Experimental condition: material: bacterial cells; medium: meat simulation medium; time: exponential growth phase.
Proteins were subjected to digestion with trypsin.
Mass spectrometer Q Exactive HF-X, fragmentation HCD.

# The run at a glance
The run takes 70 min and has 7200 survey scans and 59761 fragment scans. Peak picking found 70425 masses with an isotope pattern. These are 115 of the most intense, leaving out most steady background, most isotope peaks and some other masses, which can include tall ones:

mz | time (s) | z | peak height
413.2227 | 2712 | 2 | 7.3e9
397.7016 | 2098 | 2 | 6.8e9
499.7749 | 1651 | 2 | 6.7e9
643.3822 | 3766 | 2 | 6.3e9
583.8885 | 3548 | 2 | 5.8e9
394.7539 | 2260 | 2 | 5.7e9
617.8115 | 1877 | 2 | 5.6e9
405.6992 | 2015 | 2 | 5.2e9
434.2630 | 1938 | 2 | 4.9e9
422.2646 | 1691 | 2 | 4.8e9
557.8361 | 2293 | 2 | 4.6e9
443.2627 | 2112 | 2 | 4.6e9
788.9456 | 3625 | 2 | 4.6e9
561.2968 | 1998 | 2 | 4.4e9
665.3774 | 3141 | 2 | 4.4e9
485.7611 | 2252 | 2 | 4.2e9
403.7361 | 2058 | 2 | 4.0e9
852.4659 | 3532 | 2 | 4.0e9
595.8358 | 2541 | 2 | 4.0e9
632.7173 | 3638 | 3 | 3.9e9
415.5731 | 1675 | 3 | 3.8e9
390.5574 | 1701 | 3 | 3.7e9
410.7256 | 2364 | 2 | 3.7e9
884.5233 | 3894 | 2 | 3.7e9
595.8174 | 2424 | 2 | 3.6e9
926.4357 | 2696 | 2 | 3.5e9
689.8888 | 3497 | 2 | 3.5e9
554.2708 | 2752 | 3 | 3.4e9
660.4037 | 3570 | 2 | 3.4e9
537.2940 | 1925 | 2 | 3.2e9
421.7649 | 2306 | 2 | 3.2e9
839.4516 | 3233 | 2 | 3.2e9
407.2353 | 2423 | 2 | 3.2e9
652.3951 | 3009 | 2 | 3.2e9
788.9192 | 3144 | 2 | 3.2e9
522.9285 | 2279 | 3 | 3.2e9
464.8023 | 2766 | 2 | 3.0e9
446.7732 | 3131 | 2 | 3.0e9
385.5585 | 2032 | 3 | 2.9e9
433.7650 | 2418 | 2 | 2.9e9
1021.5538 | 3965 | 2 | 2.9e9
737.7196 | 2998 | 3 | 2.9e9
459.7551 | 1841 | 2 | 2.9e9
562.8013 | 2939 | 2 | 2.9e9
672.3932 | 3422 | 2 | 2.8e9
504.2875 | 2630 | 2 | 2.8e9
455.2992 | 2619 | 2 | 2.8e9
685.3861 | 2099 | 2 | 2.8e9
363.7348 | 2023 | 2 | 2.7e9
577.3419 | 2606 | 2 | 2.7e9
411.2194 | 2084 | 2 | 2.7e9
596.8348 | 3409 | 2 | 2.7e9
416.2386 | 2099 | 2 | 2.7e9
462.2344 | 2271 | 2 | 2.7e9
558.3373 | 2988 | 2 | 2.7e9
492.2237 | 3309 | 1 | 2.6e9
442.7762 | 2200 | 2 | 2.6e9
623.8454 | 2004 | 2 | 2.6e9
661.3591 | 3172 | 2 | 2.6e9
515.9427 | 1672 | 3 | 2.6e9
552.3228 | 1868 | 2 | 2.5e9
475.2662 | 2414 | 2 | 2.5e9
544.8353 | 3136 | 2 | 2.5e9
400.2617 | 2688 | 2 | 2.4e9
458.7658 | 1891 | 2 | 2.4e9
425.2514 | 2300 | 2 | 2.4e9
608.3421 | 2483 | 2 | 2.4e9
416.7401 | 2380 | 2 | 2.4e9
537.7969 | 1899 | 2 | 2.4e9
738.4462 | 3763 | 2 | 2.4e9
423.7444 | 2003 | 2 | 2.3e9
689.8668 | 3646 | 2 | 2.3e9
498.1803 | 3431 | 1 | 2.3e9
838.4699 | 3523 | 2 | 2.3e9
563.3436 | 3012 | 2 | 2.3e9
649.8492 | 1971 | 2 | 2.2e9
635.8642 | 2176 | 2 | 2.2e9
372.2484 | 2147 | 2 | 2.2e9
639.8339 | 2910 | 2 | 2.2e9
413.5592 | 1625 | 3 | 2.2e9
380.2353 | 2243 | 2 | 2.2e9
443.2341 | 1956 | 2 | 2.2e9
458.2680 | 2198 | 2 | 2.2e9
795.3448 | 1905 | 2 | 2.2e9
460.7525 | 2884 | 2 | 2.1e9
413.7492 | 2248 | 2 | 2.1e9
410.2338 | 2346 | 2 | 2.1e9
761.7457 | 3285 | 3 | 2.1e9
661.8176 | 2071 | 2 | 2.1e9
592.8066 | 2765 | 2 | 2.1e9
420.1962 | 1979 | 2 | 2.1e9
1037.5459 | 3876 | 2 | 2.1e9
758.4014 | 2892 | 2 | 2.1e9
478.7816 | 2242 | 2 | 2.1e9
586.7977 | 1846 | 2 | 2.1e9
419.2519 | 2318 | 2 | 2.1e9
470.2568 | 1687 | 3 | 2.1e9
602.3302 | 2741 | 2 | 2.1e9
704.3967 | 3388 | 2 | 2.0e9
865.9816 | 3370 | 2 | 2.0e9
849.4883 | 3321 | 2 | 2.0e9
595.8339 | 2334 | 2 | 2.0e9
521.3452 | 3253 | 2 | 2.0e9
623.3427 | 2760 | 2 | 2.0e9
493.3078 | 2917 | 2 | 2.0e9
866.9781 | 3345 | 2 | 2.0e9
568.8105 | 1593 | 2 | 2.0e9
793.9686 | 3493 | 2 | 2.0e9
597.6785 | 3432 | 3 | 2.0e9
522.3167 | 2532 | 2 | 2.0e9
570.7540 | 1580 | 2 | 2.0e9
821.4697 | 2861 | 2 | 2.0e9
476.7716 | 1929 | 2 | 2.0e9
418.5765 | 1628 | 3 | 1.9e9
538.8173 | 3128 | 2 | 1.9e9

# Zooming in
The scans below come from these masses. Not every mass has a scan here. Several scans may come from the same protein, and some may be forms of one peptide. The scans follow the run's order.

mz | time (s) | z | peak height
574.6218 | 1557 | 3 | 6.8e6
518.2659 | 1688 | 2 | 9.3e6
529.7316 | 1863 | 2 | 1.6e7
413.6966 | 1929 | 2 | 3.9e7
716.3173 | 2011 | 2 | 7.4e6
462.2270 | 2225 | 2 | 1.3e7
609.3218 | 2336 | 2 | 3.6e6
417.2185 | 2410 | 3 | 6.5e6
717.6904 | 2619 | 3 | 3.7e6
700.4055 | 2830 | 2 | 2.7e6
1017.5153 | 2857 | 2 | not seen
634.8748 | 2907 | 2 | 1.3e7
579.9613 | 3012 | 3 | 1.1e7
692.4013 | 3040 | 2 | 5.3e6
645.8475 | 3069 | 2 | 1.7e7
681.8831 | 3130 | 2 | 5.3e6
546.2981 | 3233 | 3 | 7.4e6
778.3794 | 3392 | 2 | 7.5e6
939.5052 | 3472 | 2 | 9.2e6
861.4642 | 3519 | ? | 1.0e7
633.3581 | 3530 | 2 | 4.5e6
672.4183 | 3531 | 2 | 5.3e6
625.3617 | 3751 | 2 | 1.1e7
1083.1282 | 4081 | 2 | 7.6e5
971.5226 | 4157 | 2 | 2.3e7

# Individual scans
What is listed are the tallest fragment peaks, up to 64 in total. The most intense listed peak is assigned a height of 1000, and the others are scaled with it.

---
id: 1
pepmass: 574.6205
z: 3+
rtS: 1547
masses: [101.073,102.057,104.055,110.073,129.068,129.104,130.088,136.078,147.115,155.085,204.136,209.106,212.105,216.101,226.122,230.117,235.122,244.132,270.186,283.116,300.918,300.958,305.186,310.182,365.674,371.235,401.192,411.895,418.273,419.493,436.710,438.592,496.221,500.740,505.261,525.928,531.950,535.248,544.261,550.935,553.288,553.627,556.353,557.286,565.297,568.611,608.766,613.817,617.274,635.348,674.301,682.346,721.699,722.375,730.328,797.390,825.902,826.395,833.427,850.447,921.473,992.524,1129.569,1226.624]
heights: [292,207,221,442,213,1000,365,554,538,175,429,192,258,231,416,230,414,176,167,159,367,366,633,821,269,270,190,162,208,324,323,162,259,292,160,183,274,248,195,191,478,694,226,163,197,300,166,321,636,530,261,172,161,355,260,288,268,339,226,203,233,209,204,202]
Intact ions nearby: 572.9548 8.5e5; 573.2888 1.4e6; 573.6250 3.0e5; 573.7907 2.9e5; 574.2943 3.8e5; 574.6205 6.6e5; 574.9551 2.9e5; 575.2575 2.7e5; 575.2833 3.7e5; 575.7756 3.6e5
Best match: no reliable match

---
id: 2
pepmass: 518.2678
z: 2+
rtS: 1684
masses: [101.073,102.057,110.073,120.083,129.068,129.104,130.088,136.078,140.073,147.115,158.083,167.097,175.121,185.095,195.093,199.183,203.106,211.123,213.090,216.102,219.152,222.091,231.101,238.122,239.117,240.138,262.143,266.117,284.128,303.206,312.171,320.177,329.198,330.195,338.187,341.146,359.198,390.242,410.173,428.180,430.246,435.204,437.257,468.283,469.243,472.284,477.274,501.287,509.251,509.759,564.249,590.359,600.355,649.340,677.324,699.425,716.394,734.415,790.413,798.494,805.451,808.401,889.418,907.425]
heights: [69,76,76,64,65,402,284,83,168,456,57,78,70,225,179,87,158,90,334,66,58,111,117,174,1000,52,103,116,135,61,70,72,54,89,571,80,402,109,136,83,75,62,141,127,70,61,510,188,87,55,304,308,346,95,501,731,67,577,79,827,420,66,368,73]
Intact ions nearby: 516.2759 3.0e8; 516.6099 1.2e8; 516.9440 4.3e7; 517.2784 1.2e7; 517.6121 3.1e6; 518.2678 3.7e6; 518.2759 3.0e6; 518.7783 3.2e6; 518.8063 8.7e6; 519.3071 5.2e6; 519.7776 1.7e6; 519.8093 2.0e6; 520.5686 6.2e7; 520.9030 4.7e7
Best match: YRDELPDK, 99%
Protein: Prephenate dehydrogenase (CNY62_09865, A0A1D2LAR4)
Labelled peaks:
* 102.057 = immonium E
* 129.104 = y1-H2O
* 130.088 = y1-NH3
* 136.078 = immonium Y
* 147.115 = y1
* 262.143 = y2
* 320.177 = b2
* 359.198 = y3
* 435.204 = b3
* 472.284 = y4
* 564.249 = b4
* 889.418 = b7

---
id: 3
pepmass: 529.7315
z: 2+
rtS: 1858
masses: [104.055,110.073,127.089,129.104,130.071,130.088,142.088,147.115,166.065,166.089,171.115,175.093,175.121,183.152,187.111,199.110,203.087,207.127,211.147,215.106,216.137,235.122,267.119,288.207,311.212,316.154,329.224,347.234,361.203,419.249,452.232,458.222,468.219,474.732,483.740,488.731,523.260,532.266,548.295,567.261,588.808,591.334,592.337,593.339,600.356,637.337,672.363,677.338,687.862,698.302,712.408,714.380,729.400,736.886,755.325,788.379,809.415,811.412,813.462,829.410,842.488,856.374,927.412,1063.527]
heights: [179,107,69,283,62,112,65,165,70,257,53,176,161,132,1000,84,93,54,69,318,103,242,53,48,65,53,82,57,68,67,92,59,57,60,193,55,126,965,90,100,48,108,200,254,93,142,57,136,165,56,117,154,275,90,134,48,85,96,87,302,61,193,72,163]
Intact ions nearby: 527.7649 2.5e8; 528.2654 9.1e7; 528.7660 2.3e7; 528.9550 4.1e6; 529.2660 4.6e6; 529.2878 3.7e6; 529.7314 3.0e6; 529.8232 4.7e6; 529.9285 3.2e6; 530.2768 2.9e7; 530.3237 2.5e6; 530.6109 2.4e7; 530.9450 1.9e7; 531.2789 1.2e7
Best match: MATGMDYNR, 90%
Protein: DNA repair protein RadA (radA, A0A1D2KGY7)
Labelled peaks:
* 104.055 = immonium M
* 175.093 = a2
* 175.121 = y1
* 203.087 = b2
* 452.232 = y3
* 567.261 = y4
* 698.302 = y5
* 755.325 = y6
* 856.374 = y7
* 927.412 = y8

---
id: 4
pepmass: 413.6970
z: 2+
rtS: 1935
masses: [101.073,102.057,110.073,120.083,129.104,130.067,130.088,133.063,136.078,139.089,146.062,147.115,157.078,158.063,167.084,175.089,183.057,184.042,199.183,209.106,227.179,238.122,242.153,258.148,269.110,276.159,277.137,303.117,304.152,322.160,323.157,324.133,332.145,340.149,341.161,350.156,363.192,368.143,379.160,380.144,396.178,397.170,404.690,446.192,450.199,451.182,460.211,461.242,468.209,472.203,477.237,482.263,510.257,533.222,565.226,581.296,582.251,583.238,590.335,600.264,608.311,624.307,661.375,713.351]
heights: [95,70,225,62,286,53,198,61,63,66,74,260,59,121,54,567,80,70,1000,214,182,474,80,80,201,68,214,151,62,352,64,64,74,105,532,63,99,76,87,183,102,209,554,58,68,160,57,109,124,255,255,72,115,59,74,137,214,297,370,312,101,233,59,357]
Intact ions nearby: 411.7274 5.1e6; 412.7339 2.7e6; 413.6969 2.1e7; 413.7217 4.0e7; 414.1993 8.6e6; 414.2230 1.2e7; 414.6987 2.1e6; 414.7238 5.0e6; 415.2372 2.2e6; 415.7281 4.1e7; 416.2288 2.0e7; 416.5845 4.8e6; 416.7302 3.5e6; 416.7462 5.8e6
Best match: MGQFTDK, 40%
Protein: PhnB-like domain-containing protein (BTBSAS_10222, A0A2X0QXM4), if the peptide is right
Labelled peaks:
* 120.083 = immonium F
* 130.088 = y1-NH3
* 147.115 = y1
* 363.192 = y3
* 404.690 = prec-H2O^2
* 446.192 = b4-H2O
* 510.257 = y4

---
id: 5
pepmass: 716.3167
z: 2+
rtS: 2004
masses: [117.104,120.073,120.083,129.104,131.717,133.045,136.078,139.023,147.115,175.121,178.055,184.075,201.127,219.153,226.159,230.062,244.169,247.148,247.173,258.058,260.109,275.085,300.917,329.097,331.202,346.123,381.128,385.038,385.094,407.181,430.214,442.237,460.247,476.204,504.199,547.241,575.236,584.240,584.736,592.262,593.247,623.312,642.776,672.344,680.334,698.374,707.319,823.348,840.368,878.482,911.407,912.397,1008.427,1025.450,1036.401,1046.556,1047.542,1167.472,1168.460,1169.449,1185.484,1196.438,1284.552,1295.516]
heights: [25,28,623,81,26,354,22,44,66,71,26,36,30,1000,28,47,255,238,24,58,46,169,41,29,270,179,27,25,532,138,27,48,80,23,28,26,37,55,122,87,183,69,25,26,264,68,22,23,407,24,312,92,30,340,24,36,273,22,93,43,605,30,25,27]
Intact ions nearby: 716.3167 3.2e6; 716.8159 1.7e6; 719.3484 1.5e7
Best match: FVC(+57.02)NAC(+57.02)GYESPK, 99%
Protein: DNA repair protein RadA (radA, A0A1D2KGY7)
Labelled peaks:
* 120.083 = immonium F
* 129.104 = y1-H2O
* 133.045 = immonium C(cam)
* 136.078 = immonium Y
* 147.115 = y1
* 219.153 = a2
* 226.159 = y2-H2O
* 244.169 = y2
* 247.148 = b2
* 260.109 = internal VC(+57.02)
* 275.085 = internal C(+57.02)N
* 331.202 = y3
* 346.123 = internal C(+57.02)NA
* 381.128 = internal C(+57.02)GY
* 407.181 = b3
* 442.237 = y4-H2O
* 460.247 = y4
* 504.199 = b4-NH3
* 575.236 = b5-NH3
* 584.240 = y10-H2O^2
* 584.736 = y10-NH3^2
* 592.262 = b5
* 593.247 = y10^2
* 623.312 = y5
* 642.776 = y11^2
* 680.334 = y6
* 823.348 = y7-NH3
* 840.368 = y7
* 911.407 = y8
* 1008.427 = y9-NH3
* 1025.450 = y9
* 1167.472 = y10-H2O
* 1168.460 = y10-NH3
* 1185.484 = y10
* 1284.552 = y11

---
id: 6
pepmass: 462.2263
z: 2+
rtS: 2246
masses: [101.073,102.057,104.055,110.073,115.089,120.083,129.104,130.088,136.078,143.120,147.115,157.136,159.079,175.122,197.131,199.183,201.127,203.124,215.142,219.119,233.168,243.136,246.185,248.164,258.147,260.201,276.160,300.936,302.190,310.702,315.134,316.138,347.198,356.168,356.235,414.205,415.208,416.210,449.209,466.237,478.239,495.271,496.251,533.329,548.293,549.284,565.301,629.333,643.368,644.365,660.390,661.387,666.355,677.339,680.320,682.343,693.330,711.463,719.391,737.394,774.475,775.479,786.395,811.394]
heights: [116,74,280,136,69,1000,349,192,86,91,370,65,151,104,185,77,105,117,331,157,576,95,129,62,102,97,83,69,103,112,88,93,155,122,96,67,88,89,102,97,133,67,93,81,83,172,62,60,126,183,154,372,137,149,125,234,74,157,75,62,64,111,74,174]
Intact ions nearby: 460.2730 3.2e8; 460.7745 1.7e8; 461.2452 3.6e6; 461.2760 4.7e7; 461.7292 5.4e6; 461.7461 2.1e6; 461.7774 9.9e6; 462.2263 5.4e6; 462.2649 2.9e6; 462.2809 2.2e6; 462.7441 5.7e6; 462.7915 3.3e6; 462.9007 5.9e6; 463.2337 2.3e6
Best match: ELMAMAEK selected as M+1, 90%
Protein: Putative motility gene repressor MogR (BTBSAS_40082, A0A1D2LUA1)
Labelled peaks:
* 102.057 = a1
* 104.055 = immonium M
* 129.104 = y1-H2O
* 130.088 = y1-NH3
* 147.115 = y1
* 215.142 = a2
* 243.136 = b2
* 258.147 = y2-H2O
* 276.160 = y2
* 347.198 = y3
* 356.168 = b3-H2O
* 478.239 = y4
* 680.320 = y6

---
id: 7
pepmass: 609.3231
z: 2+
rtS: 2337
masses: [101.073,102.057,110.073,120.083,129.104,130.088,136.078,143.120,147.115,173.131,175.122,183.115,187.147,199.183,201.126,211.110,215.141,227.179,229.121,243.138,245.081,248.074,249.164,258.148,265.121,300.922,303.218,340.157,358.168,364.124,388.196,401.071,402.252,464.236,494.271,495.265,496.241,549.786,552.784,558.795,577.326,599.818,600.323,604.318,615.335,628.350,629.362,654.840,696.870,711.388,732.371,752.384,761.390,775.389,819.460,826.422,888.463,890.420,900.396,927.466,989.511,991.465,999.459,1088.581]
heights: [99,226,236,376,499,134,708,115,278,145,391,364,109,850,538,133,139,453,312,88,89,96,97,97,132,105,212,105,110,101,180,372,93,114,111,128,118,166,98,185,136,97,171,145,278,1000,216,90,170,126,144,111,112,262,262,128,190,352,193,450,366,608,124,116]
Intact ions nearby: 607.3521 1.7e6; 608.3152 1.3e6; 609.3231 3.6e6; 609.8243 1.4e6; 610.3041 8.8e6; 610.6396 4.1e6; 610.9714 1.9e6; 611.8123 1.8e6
Best match: ILTDM(+15.99)PELNR, 99%
Protein: DNA repair protein RadA (radA, A0A1D2KGY7)
Labelled peaks:
* 102.057 = immonium E
* 175.122 = y1
* 199.183 = a2
* 227.179 = b2
* 364.124 = internal TDM(+15.99)
* 388.196 = y6^2
* 402.252 = y3
* 464.236 = y8-CH4SO^2
* 496.241 = y8^2
* 552.784 = y9^2
* 577.326 = prec-CH4SO^2
* 600.323 = prec-H2O^2
* 628.350 = y5
* 711.388 = y6-CH4SO
* 775.389 = y6
* 826.422 = y7-CH4SO
* 890.420 = y7
* 927.466 = y8-CH4SO
* 991.465 = y8

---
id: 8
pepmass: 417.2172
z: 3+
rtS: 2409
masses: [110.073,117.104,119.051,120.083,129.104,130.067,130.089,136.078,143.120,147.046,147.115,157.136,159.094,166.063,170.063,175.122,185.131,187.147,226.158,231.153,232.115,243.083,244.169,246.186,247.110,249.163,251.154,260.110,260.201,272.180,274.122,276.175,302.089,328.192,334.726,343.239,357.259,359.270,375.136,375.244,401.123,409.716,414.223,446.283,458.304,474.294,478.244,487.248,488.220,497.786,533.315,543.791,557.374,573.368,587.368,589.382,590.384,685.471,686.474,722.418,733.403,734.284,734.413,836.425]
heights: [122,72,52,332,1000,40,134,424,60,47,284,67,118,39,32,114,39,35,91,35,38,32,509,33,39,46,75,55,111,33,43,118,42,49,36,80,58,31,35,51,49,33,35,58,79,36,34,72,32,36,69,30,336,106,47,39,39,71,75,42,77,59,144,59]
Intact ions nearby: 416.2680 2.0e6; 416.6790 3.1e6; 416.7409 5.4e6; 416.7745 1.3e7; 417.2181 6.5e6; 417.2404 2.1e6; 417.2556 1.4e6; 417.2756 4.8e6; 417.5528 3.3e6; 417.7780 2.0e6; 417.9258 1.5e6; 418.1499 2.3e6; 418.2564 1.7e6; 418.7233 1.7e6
Best match: YIHSDTSWLK, 99%
Protein: Putative motility gene repressor MogR (BTBSAS_40082, A0A1D2LUA1)
Labelled peaks:
* 110.073 = immonium H
* 129.104 = y1-H2O
* 130.089 = y1-NH3
* 136.078 = immonium Y
* 147.115 = y1
* 159.094 = immonium W
* 249.163 = a2
* 260.201 = y2
* 409.716 = y7-H2O^2
* 414.223 = b3
* 446.283 = y3
* 478.244 = y8-H2O^2
* 487.248 = y8^2
* 533.315 = y4
* 543.791 = y9^2
* 836.425 = y7

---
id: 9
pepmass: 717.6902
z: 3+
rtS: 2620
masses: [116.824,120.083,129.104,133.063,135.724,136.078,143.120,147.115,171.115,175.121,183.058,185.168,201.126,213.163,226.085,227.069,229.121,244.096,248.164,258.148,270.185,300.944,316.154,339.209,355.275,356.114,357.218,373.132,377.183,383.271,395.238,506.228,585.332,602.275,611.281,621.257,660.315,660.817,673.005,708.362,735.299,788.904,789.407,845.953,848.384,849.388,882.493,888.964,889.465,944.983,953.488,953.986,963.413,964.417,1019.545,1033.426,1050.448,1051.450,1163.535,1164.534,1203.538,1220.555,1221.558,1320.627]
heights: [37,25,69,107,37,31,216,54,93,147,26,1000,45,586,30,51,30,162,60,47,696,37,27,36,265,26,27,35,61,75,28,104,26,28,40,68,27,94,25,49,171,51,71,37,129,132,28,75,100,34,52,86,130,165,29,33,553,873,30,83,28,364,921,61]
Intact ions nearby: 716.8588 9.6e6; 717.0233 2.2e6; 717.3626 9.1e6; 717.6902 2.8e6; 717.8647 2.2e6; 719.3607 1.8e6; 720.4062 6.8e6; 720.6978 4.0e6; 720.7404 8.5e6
Best match: DQESIDEANKHGISMVFTK selected as M+2, 90%
Protein: Bifunctional purine biosynthesis protein PurH (purH, A0A1D2KN07)
Labelled peaks:
* 120.083 = immonium F
* 129.104 = y1-H2O
* 147.115 = y1
* 226.085 = b2-H2O
* 227.069 = b2-NH3
* 244.096 = b2
* 248.164 = y2
* 356.114 = b3-NH3
* 395.238 = y3
* 788.904 = y14^2
* 789.407 = y14^2 13C
* 882.493 = y8
* 888.964 = y16^2
* 889.465 = y16^2 13C
* 953.488 = y17^2
* 953.986 = y17^2 13C
* 1019.545 = y9

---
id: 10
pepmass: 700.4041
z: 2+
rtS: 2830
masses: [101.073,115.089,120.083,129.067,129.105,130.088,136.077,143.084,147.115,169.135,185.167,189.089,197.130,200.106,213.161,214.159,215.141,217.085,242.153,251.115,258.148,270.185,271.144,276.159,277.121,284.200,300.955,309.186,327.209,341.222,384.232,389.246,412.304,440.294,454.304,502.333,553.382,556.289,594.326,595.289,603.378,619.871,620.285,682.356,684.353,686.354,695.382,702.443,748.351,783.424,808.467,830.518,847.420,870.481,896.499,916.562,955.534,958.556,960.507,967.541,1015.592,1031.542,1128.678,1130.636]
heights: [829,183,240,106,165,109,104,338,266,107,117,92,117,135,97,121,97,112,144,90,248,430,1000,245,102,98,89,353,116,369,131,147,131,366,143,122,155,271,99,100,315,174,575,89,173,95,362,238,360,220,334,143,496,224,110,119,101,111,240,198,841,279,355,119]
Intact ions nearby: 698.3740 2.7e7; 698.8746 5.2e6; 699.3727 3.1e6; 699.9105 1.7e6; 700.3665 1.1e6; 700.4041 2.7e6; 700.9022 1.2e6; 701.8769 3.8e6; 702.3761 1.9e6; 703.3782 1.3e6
Best match: VGIVAIVQPGGSM(+15.99)R, 90%
Protein: Bifunctional purine biosynthesis protein PurH (purH, A0A1D2KN07)
Labelled peaks:
* 101.073 = immonium Q
* 129.105 = a2
* 270.185 = b3
* 284.200 = internal IVA
* 341.222 = internal IVQ
* 440.294 = b5
* 553.382 = b6
* 556.289 = y6-CH4SO
* 620.285 = y6
* 684.353 = y7-CH4SO
* 748.351 = y7
* 783.424 = y8-CH4SO
* 847.420 = y8
* 960.507 = y9
* 967.541 = y10-CH4SO
* 1031.542 = y10
Apparently also in the isolation window: AAQLGQQVTLIEK (2+, m/z 699.91): b2 143.084, y1 147.115, b3 271.144, y2 276.159, b4 384.232, y3 389.246, y4 502.333, y5 603.378, y9 1015.592, y10 1128.678

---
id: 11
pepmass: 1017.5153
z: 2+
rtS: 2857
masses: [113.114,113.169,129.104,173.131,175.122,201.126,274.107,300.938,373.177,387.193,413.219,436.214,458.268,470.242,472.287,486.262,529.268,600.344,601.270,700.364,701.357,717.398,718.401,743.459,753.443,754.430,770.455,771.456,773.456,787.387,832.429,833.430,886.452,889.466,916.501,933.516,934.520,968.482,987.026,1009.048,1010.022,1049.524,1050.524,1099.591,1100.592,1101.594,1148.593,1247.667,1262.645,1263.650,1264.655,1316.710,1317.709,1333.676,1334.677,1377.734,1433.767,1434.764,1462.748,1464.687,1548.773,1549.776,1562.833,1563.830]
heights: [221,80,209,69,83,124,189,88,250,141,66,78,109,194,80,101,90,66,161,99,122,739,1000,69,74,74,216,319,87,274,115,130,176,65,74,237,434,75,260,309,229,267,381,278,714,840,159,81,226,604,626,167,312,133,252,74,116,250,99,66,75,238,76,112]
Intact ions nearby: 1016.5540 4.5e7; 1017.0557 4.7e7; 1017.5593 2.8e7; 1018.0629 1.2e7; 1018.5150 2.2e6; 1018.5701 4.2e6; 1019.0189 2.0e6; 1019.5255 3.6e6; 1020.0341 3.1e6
Best match: VTGDLSQANVYVSVMGHEK, 99%
Protein: Ribosome-binding factor A (rbfA, A0A1D2K5S2)
Labelled peaks:
* 129.104 = y1-H2O
* 173.131 = a2
* 201.126 = b2
* 373.177 = b4
* 413.219 = y3
* 458.268 = a5
* 470.242 = y4
* 486.262 = b5
* 701.357 = b7
* 787.387 = y7
* 886.452 = y8
* 968.482 = b10-NH3
* 1049.524 = y9
* 1148.593 = y10
* 1262.645 = y11
* 1333.676 = y12
* 1334.677 = b13
* 1548.773 = y14
Apparently also in the isolation window: KLTEQGIYPAVDPLASSSR (2+, m/z 1016.55): y1 175.122, b5 600.344, y7 717.398, b7 770.455, y8 832.429, b8 933.516, y11 1099.591

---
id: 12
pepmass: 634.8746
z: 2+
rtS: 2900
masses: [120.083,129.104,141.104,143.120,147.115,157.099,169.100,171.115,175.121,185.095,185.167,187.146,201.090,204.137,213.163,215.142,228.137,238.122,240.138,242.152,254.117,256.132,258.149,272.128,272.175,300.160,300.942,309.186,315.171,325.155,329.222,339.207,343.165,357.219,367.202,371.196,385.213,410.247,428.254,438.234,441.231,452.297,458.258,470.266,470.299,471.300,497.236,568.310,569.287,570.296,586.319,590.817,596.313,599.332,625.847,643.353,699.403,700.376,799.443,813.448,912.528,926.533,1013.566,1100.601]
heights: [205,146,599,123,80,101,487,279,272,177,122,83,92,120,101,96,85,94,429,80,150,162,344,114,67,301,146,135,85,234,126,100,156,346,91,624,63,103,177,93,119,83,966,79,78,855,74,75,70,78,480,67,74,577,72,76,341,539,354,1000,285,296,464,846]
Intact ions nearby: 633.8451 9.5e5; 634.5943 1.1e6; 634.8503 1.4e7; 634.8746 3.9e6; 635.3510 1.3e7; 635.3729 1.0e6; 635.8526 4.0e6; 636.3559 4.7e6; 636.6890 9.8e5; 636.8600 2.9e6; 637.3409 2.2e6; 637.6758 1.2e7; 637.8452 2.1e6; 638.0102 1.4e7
Best match: GSLVLVGGDPGIGK, 98%
Protein: DNA repair protein RadA (radA, A0A1D2KGY7)
Labelled peaks:
* 129.104 = y1-H2O
* 147.115 = y1
* 204.137 = y2
* 228.137 = internal GIG
* 240.138 = b3-H2O
* 258.149 = b3
* 329.222 = a4
* 339.207 = b4-H2O
* 357.219 = b4
* 452.297 = b5-H2O
* 471.300 = y5
* 643.353 = y7
* 700.376 = y8
* 799.443 = y9
* 912.528 = y10
Apparently also in the isolation window: APSSINLQPWR (2+, m/z 634.85): b2 169.100, y1 175.121, b3 256.132, b4 343.165, y3 458.258, b6 570.296, y4 586.319, y5 699.403, y6 813.448, y7 926.533, y8 1013.566, y9 1100.601

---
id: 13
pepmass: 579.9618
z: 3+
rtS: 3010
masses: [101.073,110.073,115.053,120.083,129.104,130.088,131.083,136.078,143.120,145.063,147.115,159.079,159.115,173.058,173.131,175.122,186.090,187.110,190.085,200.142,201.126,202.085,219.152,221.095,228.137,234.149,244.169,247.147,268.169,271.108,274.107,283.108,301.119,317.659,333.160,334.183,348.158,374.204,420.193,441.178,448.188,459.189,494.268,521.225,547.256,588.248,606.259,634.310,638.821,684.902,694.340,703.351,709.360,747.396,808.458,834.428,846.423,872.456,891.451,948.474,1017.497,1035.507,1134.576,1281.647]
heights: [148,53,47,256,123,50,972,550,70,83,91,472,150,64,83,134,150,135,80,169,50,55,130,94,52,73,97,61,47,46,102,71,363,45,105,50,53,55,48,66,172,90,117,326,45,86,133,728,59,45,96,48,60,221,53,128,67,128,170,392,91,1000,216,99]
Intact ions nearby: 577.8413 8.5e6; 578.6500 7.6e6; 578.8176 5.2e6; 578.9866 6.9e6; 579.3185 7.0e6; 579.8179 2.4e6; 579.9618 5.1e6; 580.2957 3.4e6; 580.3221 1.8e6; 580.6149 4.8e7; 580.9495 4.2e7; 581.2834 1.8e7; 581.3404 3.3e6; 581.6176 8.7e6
Best match: YGIQWMLHSQPYSK, 90%
Protein: PhnB-like domain-containing protein (BTBSAS_10222, A0A2X0QXM4)
Labelled peaks:
* 101.073 = immonium Q
* 110.073 = immonium H
* 129.104 = y1-H2O
* 130.088 = y1-NH3
* 136.078 = immonium Y
* 147.115 = y1
* 221.095 = b2
* 234.149 = y2
* 334.183 = b3
* 494.268 = y4
* 638.821 = y10^2
* 694.340 = y11-NH3^2
* 709.360 = y6
* 846.423 = y7

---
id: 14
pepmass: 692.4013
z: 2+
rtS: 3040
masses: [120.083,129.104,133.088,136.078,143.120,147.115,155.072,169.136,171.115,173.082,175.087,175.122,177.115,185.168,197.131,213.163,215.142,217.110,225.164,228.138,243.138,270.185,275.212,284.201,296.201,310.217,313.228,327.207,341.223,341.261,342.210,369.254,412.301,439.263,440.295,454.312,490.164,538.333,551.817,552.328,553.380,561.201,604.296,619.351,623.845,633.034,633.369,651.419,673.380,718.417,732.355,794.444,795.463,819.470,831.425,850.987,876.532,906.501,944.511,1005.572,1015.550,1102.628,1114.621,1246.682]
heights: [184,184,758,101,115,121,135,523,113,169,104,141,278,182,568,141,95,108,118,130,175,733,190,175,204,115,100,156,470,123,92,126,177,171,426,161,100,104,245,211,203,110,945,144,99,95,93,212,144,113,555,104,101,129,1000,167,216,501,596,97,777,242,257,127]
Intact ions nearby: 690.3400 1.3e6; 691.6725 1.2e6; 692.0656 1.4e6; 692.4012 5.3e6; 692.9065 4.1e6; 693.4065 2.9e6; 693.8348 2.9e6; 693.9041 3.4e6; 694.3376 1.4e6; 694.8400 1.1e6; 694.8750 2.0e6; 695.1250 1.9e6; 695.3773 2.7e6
Compared with scan 10, this peptide measures about 16.01 Da lighter. The peaks in common include scan 10's b3, b5 and b6. Moved by the same mass: scan 10's y7 to 732.355, y8 to 831.425, y9 to 944.511, y10 to 1015.550.
Best match: VGIVAIVQPGGSMR, 99%
Protein: Bifunctional purine biosynthesis protein PurH (purH, A0A1D2KN07)
Labelled peaks:
* 129.104 = a2
* 175.122 = y1
* 270.185 = b3
* 284.201 = internal IVA
* 341.223 = internal IVQ
* 341.261 = a4
* 369.254 = b4
* 440.295 = b5
* 553.380 = b6
* 604.296 = y6
* 732.355 = y7
* 831.425 = y8
* 944.511 = y9
* 1015.550 = y10
* 1114.621 = y11

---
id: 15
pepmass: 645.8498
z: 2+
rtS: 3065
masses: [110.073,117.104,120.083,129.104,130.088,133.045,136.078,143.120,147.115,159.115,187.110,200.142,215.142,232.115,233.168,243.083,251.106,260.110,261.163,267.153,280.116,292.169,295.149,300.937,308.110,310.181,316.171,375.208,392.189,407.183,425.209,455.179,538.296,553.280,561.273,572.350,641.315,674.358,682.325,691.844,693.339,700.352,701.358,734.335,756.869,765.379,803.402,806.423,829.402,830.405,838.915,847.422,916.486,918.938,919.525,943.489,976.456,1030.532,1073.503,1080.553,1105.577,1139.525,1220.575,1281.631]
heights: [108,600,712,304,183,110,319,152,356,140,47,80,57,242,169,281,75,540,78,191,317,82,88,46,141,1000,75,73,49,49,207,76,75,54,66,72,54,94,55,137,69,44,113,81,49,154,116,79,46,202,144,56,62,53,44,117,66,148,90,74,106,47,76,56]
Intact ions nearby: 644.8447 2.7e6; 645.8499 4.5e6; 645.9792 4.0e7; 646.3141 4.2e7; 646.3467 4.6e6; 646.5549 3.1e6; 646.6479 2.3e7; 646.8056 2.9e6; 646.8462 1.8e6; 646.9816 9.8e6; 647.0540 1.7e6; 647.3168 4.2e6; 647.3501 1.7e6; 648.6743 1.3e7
Best match: FLNLELEQER, 99%
Protein: Putative motility gene repressor MogR (BTBSAS_40082, A0A1D2LUA1)
Labelled peaks:
* 120.083 = immonium F
* 233.168 = a2
* 261.163 = b2
* 375.208 = b3
* 561.273 = y4
* 674.358 = y5
* 803.402 = y6
* 916.486 = y7
* 1030.532 = y8
Apparently also in the isolation window: VC(+57.02)FFTSNHIEYIDYK (3+, m/z 645.98): y1 147.115, b2 260.110, y2 310.181, b3 407.183, y3 425.209, y4 538.296, y5 701.358, y6 830.405, y7 943.489, y8 1080.553, y10 1281.631

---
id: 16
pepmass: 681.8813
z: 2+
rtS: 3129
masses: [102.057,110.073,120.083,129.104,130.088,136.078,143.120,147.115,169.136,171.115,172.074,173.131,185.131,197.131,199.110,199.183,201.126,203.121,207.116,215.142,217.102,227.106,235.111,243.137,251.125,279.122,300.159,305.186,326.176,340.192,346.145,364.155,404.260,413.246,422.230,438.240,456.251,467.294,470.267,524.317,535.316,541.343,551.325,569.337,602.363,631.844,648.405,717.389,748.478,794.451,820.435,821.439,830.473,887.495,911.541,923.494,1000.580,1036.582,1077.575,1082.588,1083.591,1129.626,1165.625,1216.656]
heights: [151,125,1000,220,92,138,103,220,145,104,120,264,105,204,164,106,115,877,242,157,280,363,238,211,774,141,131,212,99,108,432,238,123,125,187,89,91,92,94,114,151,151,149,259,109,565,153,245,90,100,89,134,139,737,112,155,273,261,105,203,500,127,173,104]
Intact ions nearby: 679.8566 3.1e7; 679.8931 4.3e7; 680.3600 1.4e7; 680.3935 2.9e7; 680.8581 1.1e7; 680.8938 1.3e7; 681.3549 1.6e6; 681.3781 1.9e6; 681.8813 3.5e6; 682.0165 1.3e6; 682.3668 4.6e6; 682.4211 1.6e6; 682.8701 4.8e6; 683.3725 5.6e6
Best match: VPELENYLVGTK selected as M+1, 99%
Protein: Prephenate dehydrogenase (CNY62_09865, A0A1D2LAR4)
Labelled peaks:
* 102.057 = immonium E
* 129.104 = y1-H2O
* 130.088 = y1-NH3
* 136.078 = immonium Y
* 147.115 = y1
* 169.136 = a2
* 197.131 = b2
* 305.186 = y3
* 326.176 = b3
* 404.260 = y4
* 631.844 = y11^2
* 794.451 = y7
* 923.494 = y8
* 1036.582 = y9
* 1165.625 = y10

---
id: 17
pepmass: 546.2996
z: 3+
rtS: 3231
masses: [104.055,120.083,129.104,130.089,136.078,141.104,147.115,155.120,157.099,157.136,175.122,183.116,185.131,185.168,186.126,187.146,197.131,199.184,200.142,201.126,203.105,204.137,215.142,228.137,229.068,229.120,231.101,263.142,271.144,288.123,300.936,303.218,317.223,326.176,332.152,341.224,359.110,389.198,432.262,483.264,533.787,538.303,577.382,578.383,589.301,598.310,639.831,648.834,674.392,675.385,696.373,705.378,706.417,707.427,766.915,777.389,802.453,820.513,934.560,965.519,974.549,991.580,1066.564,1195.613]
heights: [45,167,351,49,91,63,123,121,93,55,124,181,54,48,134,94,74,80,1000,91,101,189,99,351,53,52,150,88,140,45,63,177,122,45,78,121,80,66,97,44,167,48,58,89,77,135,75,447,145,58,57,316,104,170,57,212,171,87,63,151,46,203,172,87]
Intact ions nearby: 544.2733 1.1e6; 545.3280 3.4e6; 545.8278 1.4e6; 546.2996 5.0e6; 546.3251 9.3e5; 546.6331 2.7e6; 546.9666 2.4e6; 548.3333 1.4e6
Best match: NLITETYQEIEKR, 99%
Protein: Putative motility gene repressor MogR (BTBSAS_40082, A0A1D2LUA1)
Labelled peaks:
* 136.078 = immonium Y
* 175.122 = y1
* 187.146 = internal IT-CO
* 197.131 = internal IT-H2O
* 200.142 = a2
* 203.105 = internal TE-CO
* 215.142 = internal IT
* 228.137 = b2
* 231.101 = internal TE
* 303.218 = y2
* 332.152 = internal TET
* 341.224 = b3
* 432.262 = y3
* 483.264 = y7^2
* 533.787 = y8^2
* 589.301 = y9-H2O^2
* 598.310 = y9^2
* 639.831 = y10-H2O^2
* 648.834 = y10^2
* 674.392 = y5
* 696.373 = y11-H2O^2
* 705.378 = y11^2
* 802.453 = y6
* 965.519 = y7
* 1066.564 = y8
* 1195.613 = y9

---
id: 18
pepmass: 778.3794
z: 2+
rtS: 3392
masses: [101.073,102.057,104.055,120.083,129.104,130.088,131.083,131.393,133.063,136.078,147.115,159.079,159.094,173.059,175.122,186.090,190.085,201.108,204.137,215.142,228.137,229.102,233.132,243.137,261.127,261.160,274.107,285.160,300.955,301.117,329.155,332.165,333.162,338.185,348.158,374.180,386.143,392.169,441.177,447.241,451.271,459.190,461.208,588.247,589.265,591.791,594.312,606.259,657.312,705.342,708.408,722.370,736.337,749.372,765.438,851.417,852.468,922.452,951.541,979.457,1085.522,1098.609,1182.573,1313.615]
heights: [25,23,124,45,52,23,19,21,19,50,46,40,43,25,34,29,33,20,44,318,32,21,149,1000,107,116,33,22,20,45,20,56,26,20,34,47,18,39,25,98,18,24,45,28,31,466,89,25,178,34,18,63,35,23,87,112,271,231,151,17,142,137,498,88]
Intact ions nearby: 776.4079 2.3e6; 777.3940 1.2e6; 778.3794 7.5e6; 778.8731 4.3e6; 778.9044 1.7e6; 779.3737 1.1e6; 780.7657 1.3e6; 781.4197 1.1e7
Best match: LEMPYAEQFWGGK, 99%
Protein: PhnB-like domain-containing protein (BTBSAS_10222, A0A2X0QXM4)
Labelled peaks:
* 101.073 = immonium Q
* 102.057 = immonium E
* 104.055 = immonium M
* 120.083 = immonium F
* 129.104 = y1-H2O
* 130.088 = y1-NH3
* 136.078 = immonium Y
* 147.115 = y1
* 159.094 = immonium W
* 201.108 = internal MP-CO
* 204.137 = y2
* 215.142 = a2
* 229.102 = internal MP
* 233.132 = internal PY-CO
* 243.137 = b2
* 261.127 = internal PY
* 261.160 = y3
* 332.165 = internal PYA
* 374.180 = b3
* 392.169 = internal MPY
* 447.241 = y4
* 461.208 = internal PYAE
* 591.791 = y10^2
* 594.312 = y5
* 657.312 = y11^2
* 705.342 = b6
* 722.370 = y6
* 736.337 = internal PYAEQF
* 851.417 = y7
* 922.452 = y8
* 1085.522 = y9
* 1182.573 = y10
* 1313.615 = y11
Apparently also in the isolation window: SADGQFVSGGSILYR (2+, m/z 778.90): b2 159.079, y1 175.122, b3 274.107, y2 338.185, y3 451.271, b5 459.190, b6 606.259, y7 765.438, y8 852.468, y9 951.541, y10 1098.609

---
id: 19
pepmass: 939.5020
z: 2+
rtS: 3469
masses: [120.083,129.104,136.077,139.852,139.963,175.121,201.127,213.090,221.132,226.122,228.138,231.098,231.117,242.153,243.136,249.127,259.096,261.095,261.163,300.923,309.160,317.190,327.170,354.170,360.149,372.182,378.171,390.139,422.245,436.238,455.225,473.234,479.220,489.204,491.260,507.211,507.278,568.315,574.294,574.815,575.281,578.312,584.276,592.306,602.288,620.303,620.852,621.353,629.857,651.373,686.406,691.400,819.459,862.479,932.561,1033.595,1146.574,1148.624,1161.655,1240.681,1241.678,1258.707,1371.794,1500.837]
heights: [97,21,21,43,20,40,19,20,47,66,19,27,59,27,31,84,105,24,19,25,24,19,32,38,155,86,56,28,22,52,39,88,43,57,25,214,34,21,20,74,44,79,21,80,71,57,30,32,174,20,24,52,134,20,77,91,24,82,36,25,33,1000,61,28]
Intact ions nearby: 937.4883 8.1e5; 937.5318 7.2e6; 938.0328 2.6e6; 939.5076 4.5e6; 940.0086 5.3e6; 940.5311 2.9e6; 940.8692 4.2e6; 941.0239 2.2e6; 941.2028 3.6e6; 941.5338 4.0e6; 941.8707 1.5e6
Best match: FTEELPQTIQLAAGGFR, 99%
Protein: Prephenate dehydrogenase (CNY62_09865, A0A1D2LAR4)
Labelled peaks:
* 120.083 = immonium F
* 175.121 = y1
* 221.132 = a2
* 226.122 = internal PQ
* 231.117 = b2-H2O
* 242.153 = internal IQ
* 243.136 = internal EL
* 249.127 = b2
* 259.096 = internal EE
* 309.160 = internal PQT-H2O
* 327.170 = internal PQT
* 354.170 = internal EEL-H2O
* 372.182 = internal EEL
* 378.171 = b3
* 436.238 = y4
* 473.234 = internal TEEL
* 479.220 = a4
* 489.204 = b4-H2O
* 507.211 = b4
* 507.278 = y5
* 568.315 = internal PQTIQ
* 578.312 = y6
* 592.306 = a5
* 602.288 = b5-H2O
* 620.303 = b5
* 620.852 = y12-H2O^2
* 621.353 = y12-H2O^2 13C
* 629.857 = y12^2
* 686.406 = y13^2
* 691.400 = y7
* 819.459 = y8
* 1033.595 = y10
* 1161.655 = y11
* 1241.678 = y12-NH3
* 1258.707 = y12
* 1371.794 = y13
* 1500.837 = y14

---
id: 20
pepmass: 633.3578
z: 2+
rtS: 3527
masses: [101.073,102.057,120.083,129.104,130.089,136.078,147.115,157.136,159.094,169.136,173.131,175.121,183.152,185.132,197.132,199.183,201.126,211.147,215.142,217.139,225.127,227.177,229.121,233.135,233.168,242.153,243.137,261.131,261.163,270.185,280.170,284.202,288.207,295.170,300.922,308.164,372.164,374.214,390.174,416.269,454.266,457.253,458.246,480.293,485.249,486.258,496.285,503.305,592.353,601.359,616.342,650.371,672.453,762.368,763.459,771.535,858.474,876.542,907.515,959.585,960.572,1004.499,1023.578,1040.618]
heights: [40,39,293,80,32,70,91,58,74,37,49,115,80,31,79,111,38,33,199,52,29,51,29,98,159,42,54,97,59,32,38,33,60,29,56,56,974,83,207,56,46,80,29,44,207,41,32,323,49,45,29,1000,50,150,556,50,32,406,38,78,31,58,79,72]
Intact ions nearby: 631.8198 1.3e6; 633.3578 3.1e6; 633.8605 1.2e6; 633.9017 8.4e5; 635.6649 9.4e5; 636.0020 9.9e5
Best match: ELM(+15.99)LLFSQLR, 99%
Protein: Putative motility gene repressor MogR (BTBSAS_40082, A0A1D2LUA1)
Labelled peaks:
* 101.073 = immonium Q
* 102.057 = a1
* 120.083 = immonium F
* 175.121 = y1
* 199.183 = internal LL-CO
* 215.142 = a2
* 225.127 = b2-H2O
* 227.177 = internal LL
* 233.135 = internal LM(+15.99)-CO
* 233.168 = internal LF-CO
* 242.153 = internal QL
* 243.137 = b2
* 261.131 = internal LM(+15.99)
* 261.163 = internal LF
* 288.207 = y2
* 372.164 = b3-H2O
* 374.214 = internal LM(+15.99)L
* 390.174 = b3
* 416.269 = y3
* 485.249 = b4-H2O
* 503.305 = y4
* 601.359 = prec-CH4SO^2
* 616.342 = b5
* 650.371 = y5
* 763.459 = y6
* 876.542 = y7
* 959.585 = y8-CH4SO
* 1023.578 = y8

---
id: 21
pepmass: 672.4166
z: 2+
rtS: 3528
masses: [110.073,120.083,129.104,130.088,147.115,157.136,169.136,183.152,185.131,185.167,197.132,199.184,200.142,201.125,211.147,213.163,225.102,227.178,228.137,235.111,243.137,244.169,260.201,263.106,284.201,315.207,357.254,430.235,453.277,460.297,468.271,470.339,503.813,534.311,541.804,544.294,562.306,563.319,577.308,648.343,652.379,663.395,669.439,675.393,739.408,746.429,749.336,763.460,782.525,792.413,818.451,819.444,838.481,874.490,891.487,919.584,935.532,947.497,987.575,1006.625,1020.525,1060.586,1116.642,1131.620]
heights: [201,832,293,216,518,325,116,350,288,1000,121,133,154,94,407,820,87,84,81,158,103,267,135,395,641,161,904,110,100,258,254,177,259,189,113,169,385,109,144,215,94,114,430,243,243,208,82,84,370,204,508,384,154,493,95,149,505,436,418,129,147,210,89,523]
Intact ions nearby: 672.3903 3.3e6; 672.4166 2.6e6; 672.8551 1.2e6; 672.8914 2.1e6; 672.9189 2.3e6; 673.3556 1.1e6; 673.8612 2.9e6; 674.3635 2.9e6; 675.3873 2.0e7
Best match: (-17.03)-QLISHLAQLPLK, 99%
Protein: Prephenate dehydrogenase (CNY62_09865, A0A1D2LAR4)
Labelled peaks:
* 110.073 = immonium H
* 129.104 = y1-H2O
* 130.088 = y1-NH3
* 147.115 = y1
* 197.132 = a2
* 260.201 = y2
* 357.254 = y3
* 460.297 = y8^2
* 470.339 = y4
* 503.813 = y9^2
* 534.311 = b10-NH3^2
* 544.294 = b5-H2O
* 562.306 = b5
* 669.439 = y6
* 675.393 = b6
* 746.429 = b7
* 782.525 = y7
* 874.490 = b8
* 919.584 = y8
* 987.575 = b9
* 1006.625 = y9
Apparently also in the isolation window: LVALEGLAFDAPK (2+, m/z 672.39): b2 213.163, y2 244.169, b3 284.201, y3 315.207, y4 430.235, y5 577.308, y6 648.343, y8 818.451, y9 947.497, y10 1060.586, y11 1131.620

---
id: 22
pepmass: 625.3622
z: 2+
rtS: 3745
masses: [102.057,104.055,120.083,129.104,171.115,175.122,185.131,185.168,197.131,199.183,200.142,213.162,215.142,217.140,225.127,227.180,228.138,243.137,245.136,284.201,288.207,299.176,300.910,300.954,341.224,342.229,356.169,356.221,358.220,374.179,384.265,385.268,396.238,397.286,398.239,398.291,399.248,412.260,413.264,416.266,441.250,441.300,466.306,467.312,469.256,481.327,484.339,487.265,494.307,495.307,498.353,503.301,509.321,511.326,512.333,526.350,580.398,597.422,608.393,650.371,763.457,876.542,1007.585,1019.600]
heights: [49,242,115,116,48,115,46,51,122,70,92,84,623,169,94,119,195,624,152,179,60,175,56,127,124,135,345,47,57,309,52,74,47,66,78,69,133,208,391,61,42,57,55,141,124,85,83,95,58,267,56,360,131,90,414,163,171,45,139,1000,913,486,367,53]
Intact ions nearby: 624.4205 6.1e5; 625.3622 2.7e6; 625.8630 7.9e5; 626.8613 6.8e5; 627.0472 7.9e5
Against scan 20, this peptide measures about 15.99 Da lighter. The peaks in common include that scan's b2, y1, y2, y3, y4, y5, y6 and y7. Shifted by that mass: that scan's b3 to 374.179, y8 to 1007.585.
Best match: ELMLLFSQLR, 99%
Protein: Putative motility gene repressor MogR (BTBSAS_40082, A0A1D2LUA1)
Labelled peaks:
* 102.057 = a1
* 104.055 = immonium M
* 120.083 = immonium F
* 175.122 = y1
* 199.183 = internal LL-CO
* 215.142 = a2
* 217.140 = internal LM-CO
* 225.127 = b2-H2O
* 227.180 = internal LL
* 243.137 = b2
* 245.136 = internal LM
* 288.207 = y2
* 356.169 = b3-H2O
* 358.220 = internal LML
* 374.179 = b3
* 416.266 = y3
* 469.256 = b4-H2O
* 487.265 = b4
* 503.301 = y4
* 650.371 = y5
* 763.457 = y6
* 876.542 = y7
* 1007.585 = y8

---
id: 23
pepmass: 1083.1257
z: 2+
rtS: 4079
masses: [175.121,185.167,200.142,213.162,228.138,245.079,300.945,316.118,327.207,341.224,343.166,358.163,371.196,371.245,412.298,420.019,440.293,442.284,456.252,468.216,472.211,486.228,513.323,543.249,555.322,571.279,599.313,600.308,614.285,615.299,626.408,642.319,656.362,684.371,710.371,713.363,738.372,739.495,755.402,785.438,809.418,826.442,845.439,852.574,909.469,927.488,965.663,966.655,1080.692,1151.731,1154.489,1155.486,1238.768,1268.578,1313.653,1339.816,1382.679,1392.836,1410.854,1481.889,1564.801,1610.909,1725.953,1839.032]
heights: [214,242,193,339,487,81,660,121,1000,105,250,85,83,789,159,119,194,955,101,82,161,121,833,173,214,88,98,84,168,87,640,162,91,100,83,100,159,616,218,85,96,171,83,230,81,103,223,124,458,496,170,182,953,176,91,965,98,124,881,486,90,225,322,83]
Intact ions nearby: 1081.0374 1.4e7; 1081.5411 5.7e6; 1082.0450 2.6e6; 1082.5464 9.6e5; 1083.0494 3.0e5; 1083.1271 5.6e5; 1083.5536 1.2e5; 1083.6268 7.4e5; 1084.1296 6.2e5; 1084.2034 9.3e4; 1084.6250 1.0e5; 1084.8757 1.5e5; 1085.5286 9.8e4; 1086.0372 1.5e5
Best match: VINLDEAATSADLILLAAPVR, 99%
Protein: Prephenate dehydrogenase (CNY62_09865, A0A1D2LAR4)
Labelled peaks:
* 175.121 = y1
* 185.167 = a2
* 200.142 = internal IN-CO
* 213.162 = b2
* 228.138 = internal IN
* 245.079 = internal DE
* 316.118 = internal DEA
* 327.207 = b3
* 341.224 = internal INL
* 343.166 = internal NLD
* 358.163 = internal LDE
* 371.245 = y3
* 412.298 = a4
* 440.293 = b4
* 442.284 = y4
* 456.252 = internal INLD
* 472.211 = internal NLDE
* 513.323 = y5
* 555.322 = b5
* 626.408 = y6
* 684.371 = b6
* 738.372 = b7-NH3
* 739.495 = y7
* 755.402 = b7
* 809.418 = b8-NH3
* 826.442 = b8
* 852.574 = y8
* 909.469 = b9-H2O
* 927.488 = b9
* 965.663 = y9
* 1080.692 = y10
* 1151.731 = y11
* 1238.768 = y12
* 1339.816 = y13
* 1392.836 = y14-H2O
* 1410.854 = y14
* 1481.889 = y15
* 1725.953 = y17
* 1839.032 = y18

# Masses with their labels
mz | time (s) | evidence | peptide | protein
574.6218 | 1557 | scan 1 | no label | -
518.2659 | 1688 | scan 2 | YRDELPDK | Prephenate dehydrogenase (A0A1D2LAR4)
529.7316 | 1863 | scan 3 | MATGMDYNR | radA
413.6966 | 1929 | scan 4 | MGQFTDK (only a guess) | PhnB-like domain-containing protein (A0A2X0QXM4), if the peptide is right
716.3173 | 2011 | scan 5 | FVC(+57.02)NAC(+57.02)GYESPK | radA
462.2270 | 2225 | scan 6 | ELMAMAEK selected as M+1 | Putative motility gene repressor MogR (A0A1D2LUA1)
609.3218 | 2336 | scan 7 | ILTDM(+15.99)PELNR | radA
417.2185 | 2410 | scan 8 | YIHSDTSWLK | Putative motility gene repressor MogR (A0A1D2LUA1)
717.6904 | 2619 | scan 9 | DQESIDEANKHGISMVFTK selected as M+2 | purH
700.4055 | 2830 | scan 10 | VGIVAIVQPGGSM(+15.99)R | purH
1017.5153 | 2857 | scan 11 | VTGDLSQANVYVSVMGHEK | rbfA
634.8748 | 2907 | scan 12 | GSLVLVGGDPGIGK | radA
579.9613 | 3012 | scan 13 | YGIQWMLHSQPYSK | PhnB-like domain-containing protein (A0A2X0QXM4)
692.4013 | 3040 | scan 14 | VGIVAIVQPGGSMR | purH
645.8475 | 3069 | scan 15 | FLNLELEQER | Putative motility gene repressor MogR (A0A1D2LUA1)
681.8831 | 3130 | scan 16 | VPELENYLVGTK selected as M+1 | Prephenate dehydrogenase (A0A1D2LAR4)
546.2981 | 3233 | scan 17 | NLITETYQEIEKR | Putative motility gene repressor MogR (A0A1D2LUA1)
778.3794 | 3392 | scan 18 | LEMPYAEQFWGGK | PhnB-like domain-containing protein (A0A2X0QXM4)
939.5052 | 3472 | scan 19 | FTEELPQTIQLAAGGFR | Prephenate dehydrogenase (A0A1D2LAR4)
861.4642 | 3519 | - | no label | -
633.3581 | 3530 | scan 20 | ELM(+15.99)LLFSQLR | Putative motility gene repressor MogR (A0A1D2LUA1)
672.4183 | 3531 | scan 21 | (-17.03)-QLISHLAQLPLK | Prephenate dehydrogenase (A0A1D2LAR4)
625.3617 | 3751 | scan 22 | ELMLLFSQLR | Putative motility gene repressor MogR (A0A1D2LUA1)
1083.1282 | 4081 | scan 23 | VINLDEAATSADLILLAAPVR | Prephenate dehydrogenase (A0A1D2LAR4)
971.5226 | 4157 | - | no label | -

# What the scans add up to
- Scans 2, 16, 19, 21 and 23: 5 peptides of Prephenate dehydrogenase (CNY62_09865, A0A1D2LAR4). These scans cover residues 53-73, 77-88, 157-168, 204-220 and 280-287 of its 368 residues.
- Scans 3, 5, 7 and 12: 4 peptides of DNA repair protein RadA (radA, A0A1D2KGY7). These scans cover residues 10-21, 75-84, 93-106 and 328-336 of its 461 residues.
- Scans 6, 8, 15, 17, 20 and 22: 5 peptides of Putative motility gene repressor MogR (BTBSAS_40082, A0A1D2LUA1). These scans cover residues 5-14, 27-34, 47-59, 65-74 and 236-245 of its 303 residues.
- Scans 9, 10 and 14: 2 peptides of Bifunctional purine biosynthesis protein PurH (purH, A0A1D2KN07). These scans cover residues 474-506 of its 512 residues.
- Scans 13 and 18: 2 peptides of PhnB-like domain-containing protein (BTBSAS_10222, A0A2X0QXM4). These scans cover residues 114-126 and 134-147 of its 151 residues. Scan 4 may belong here too.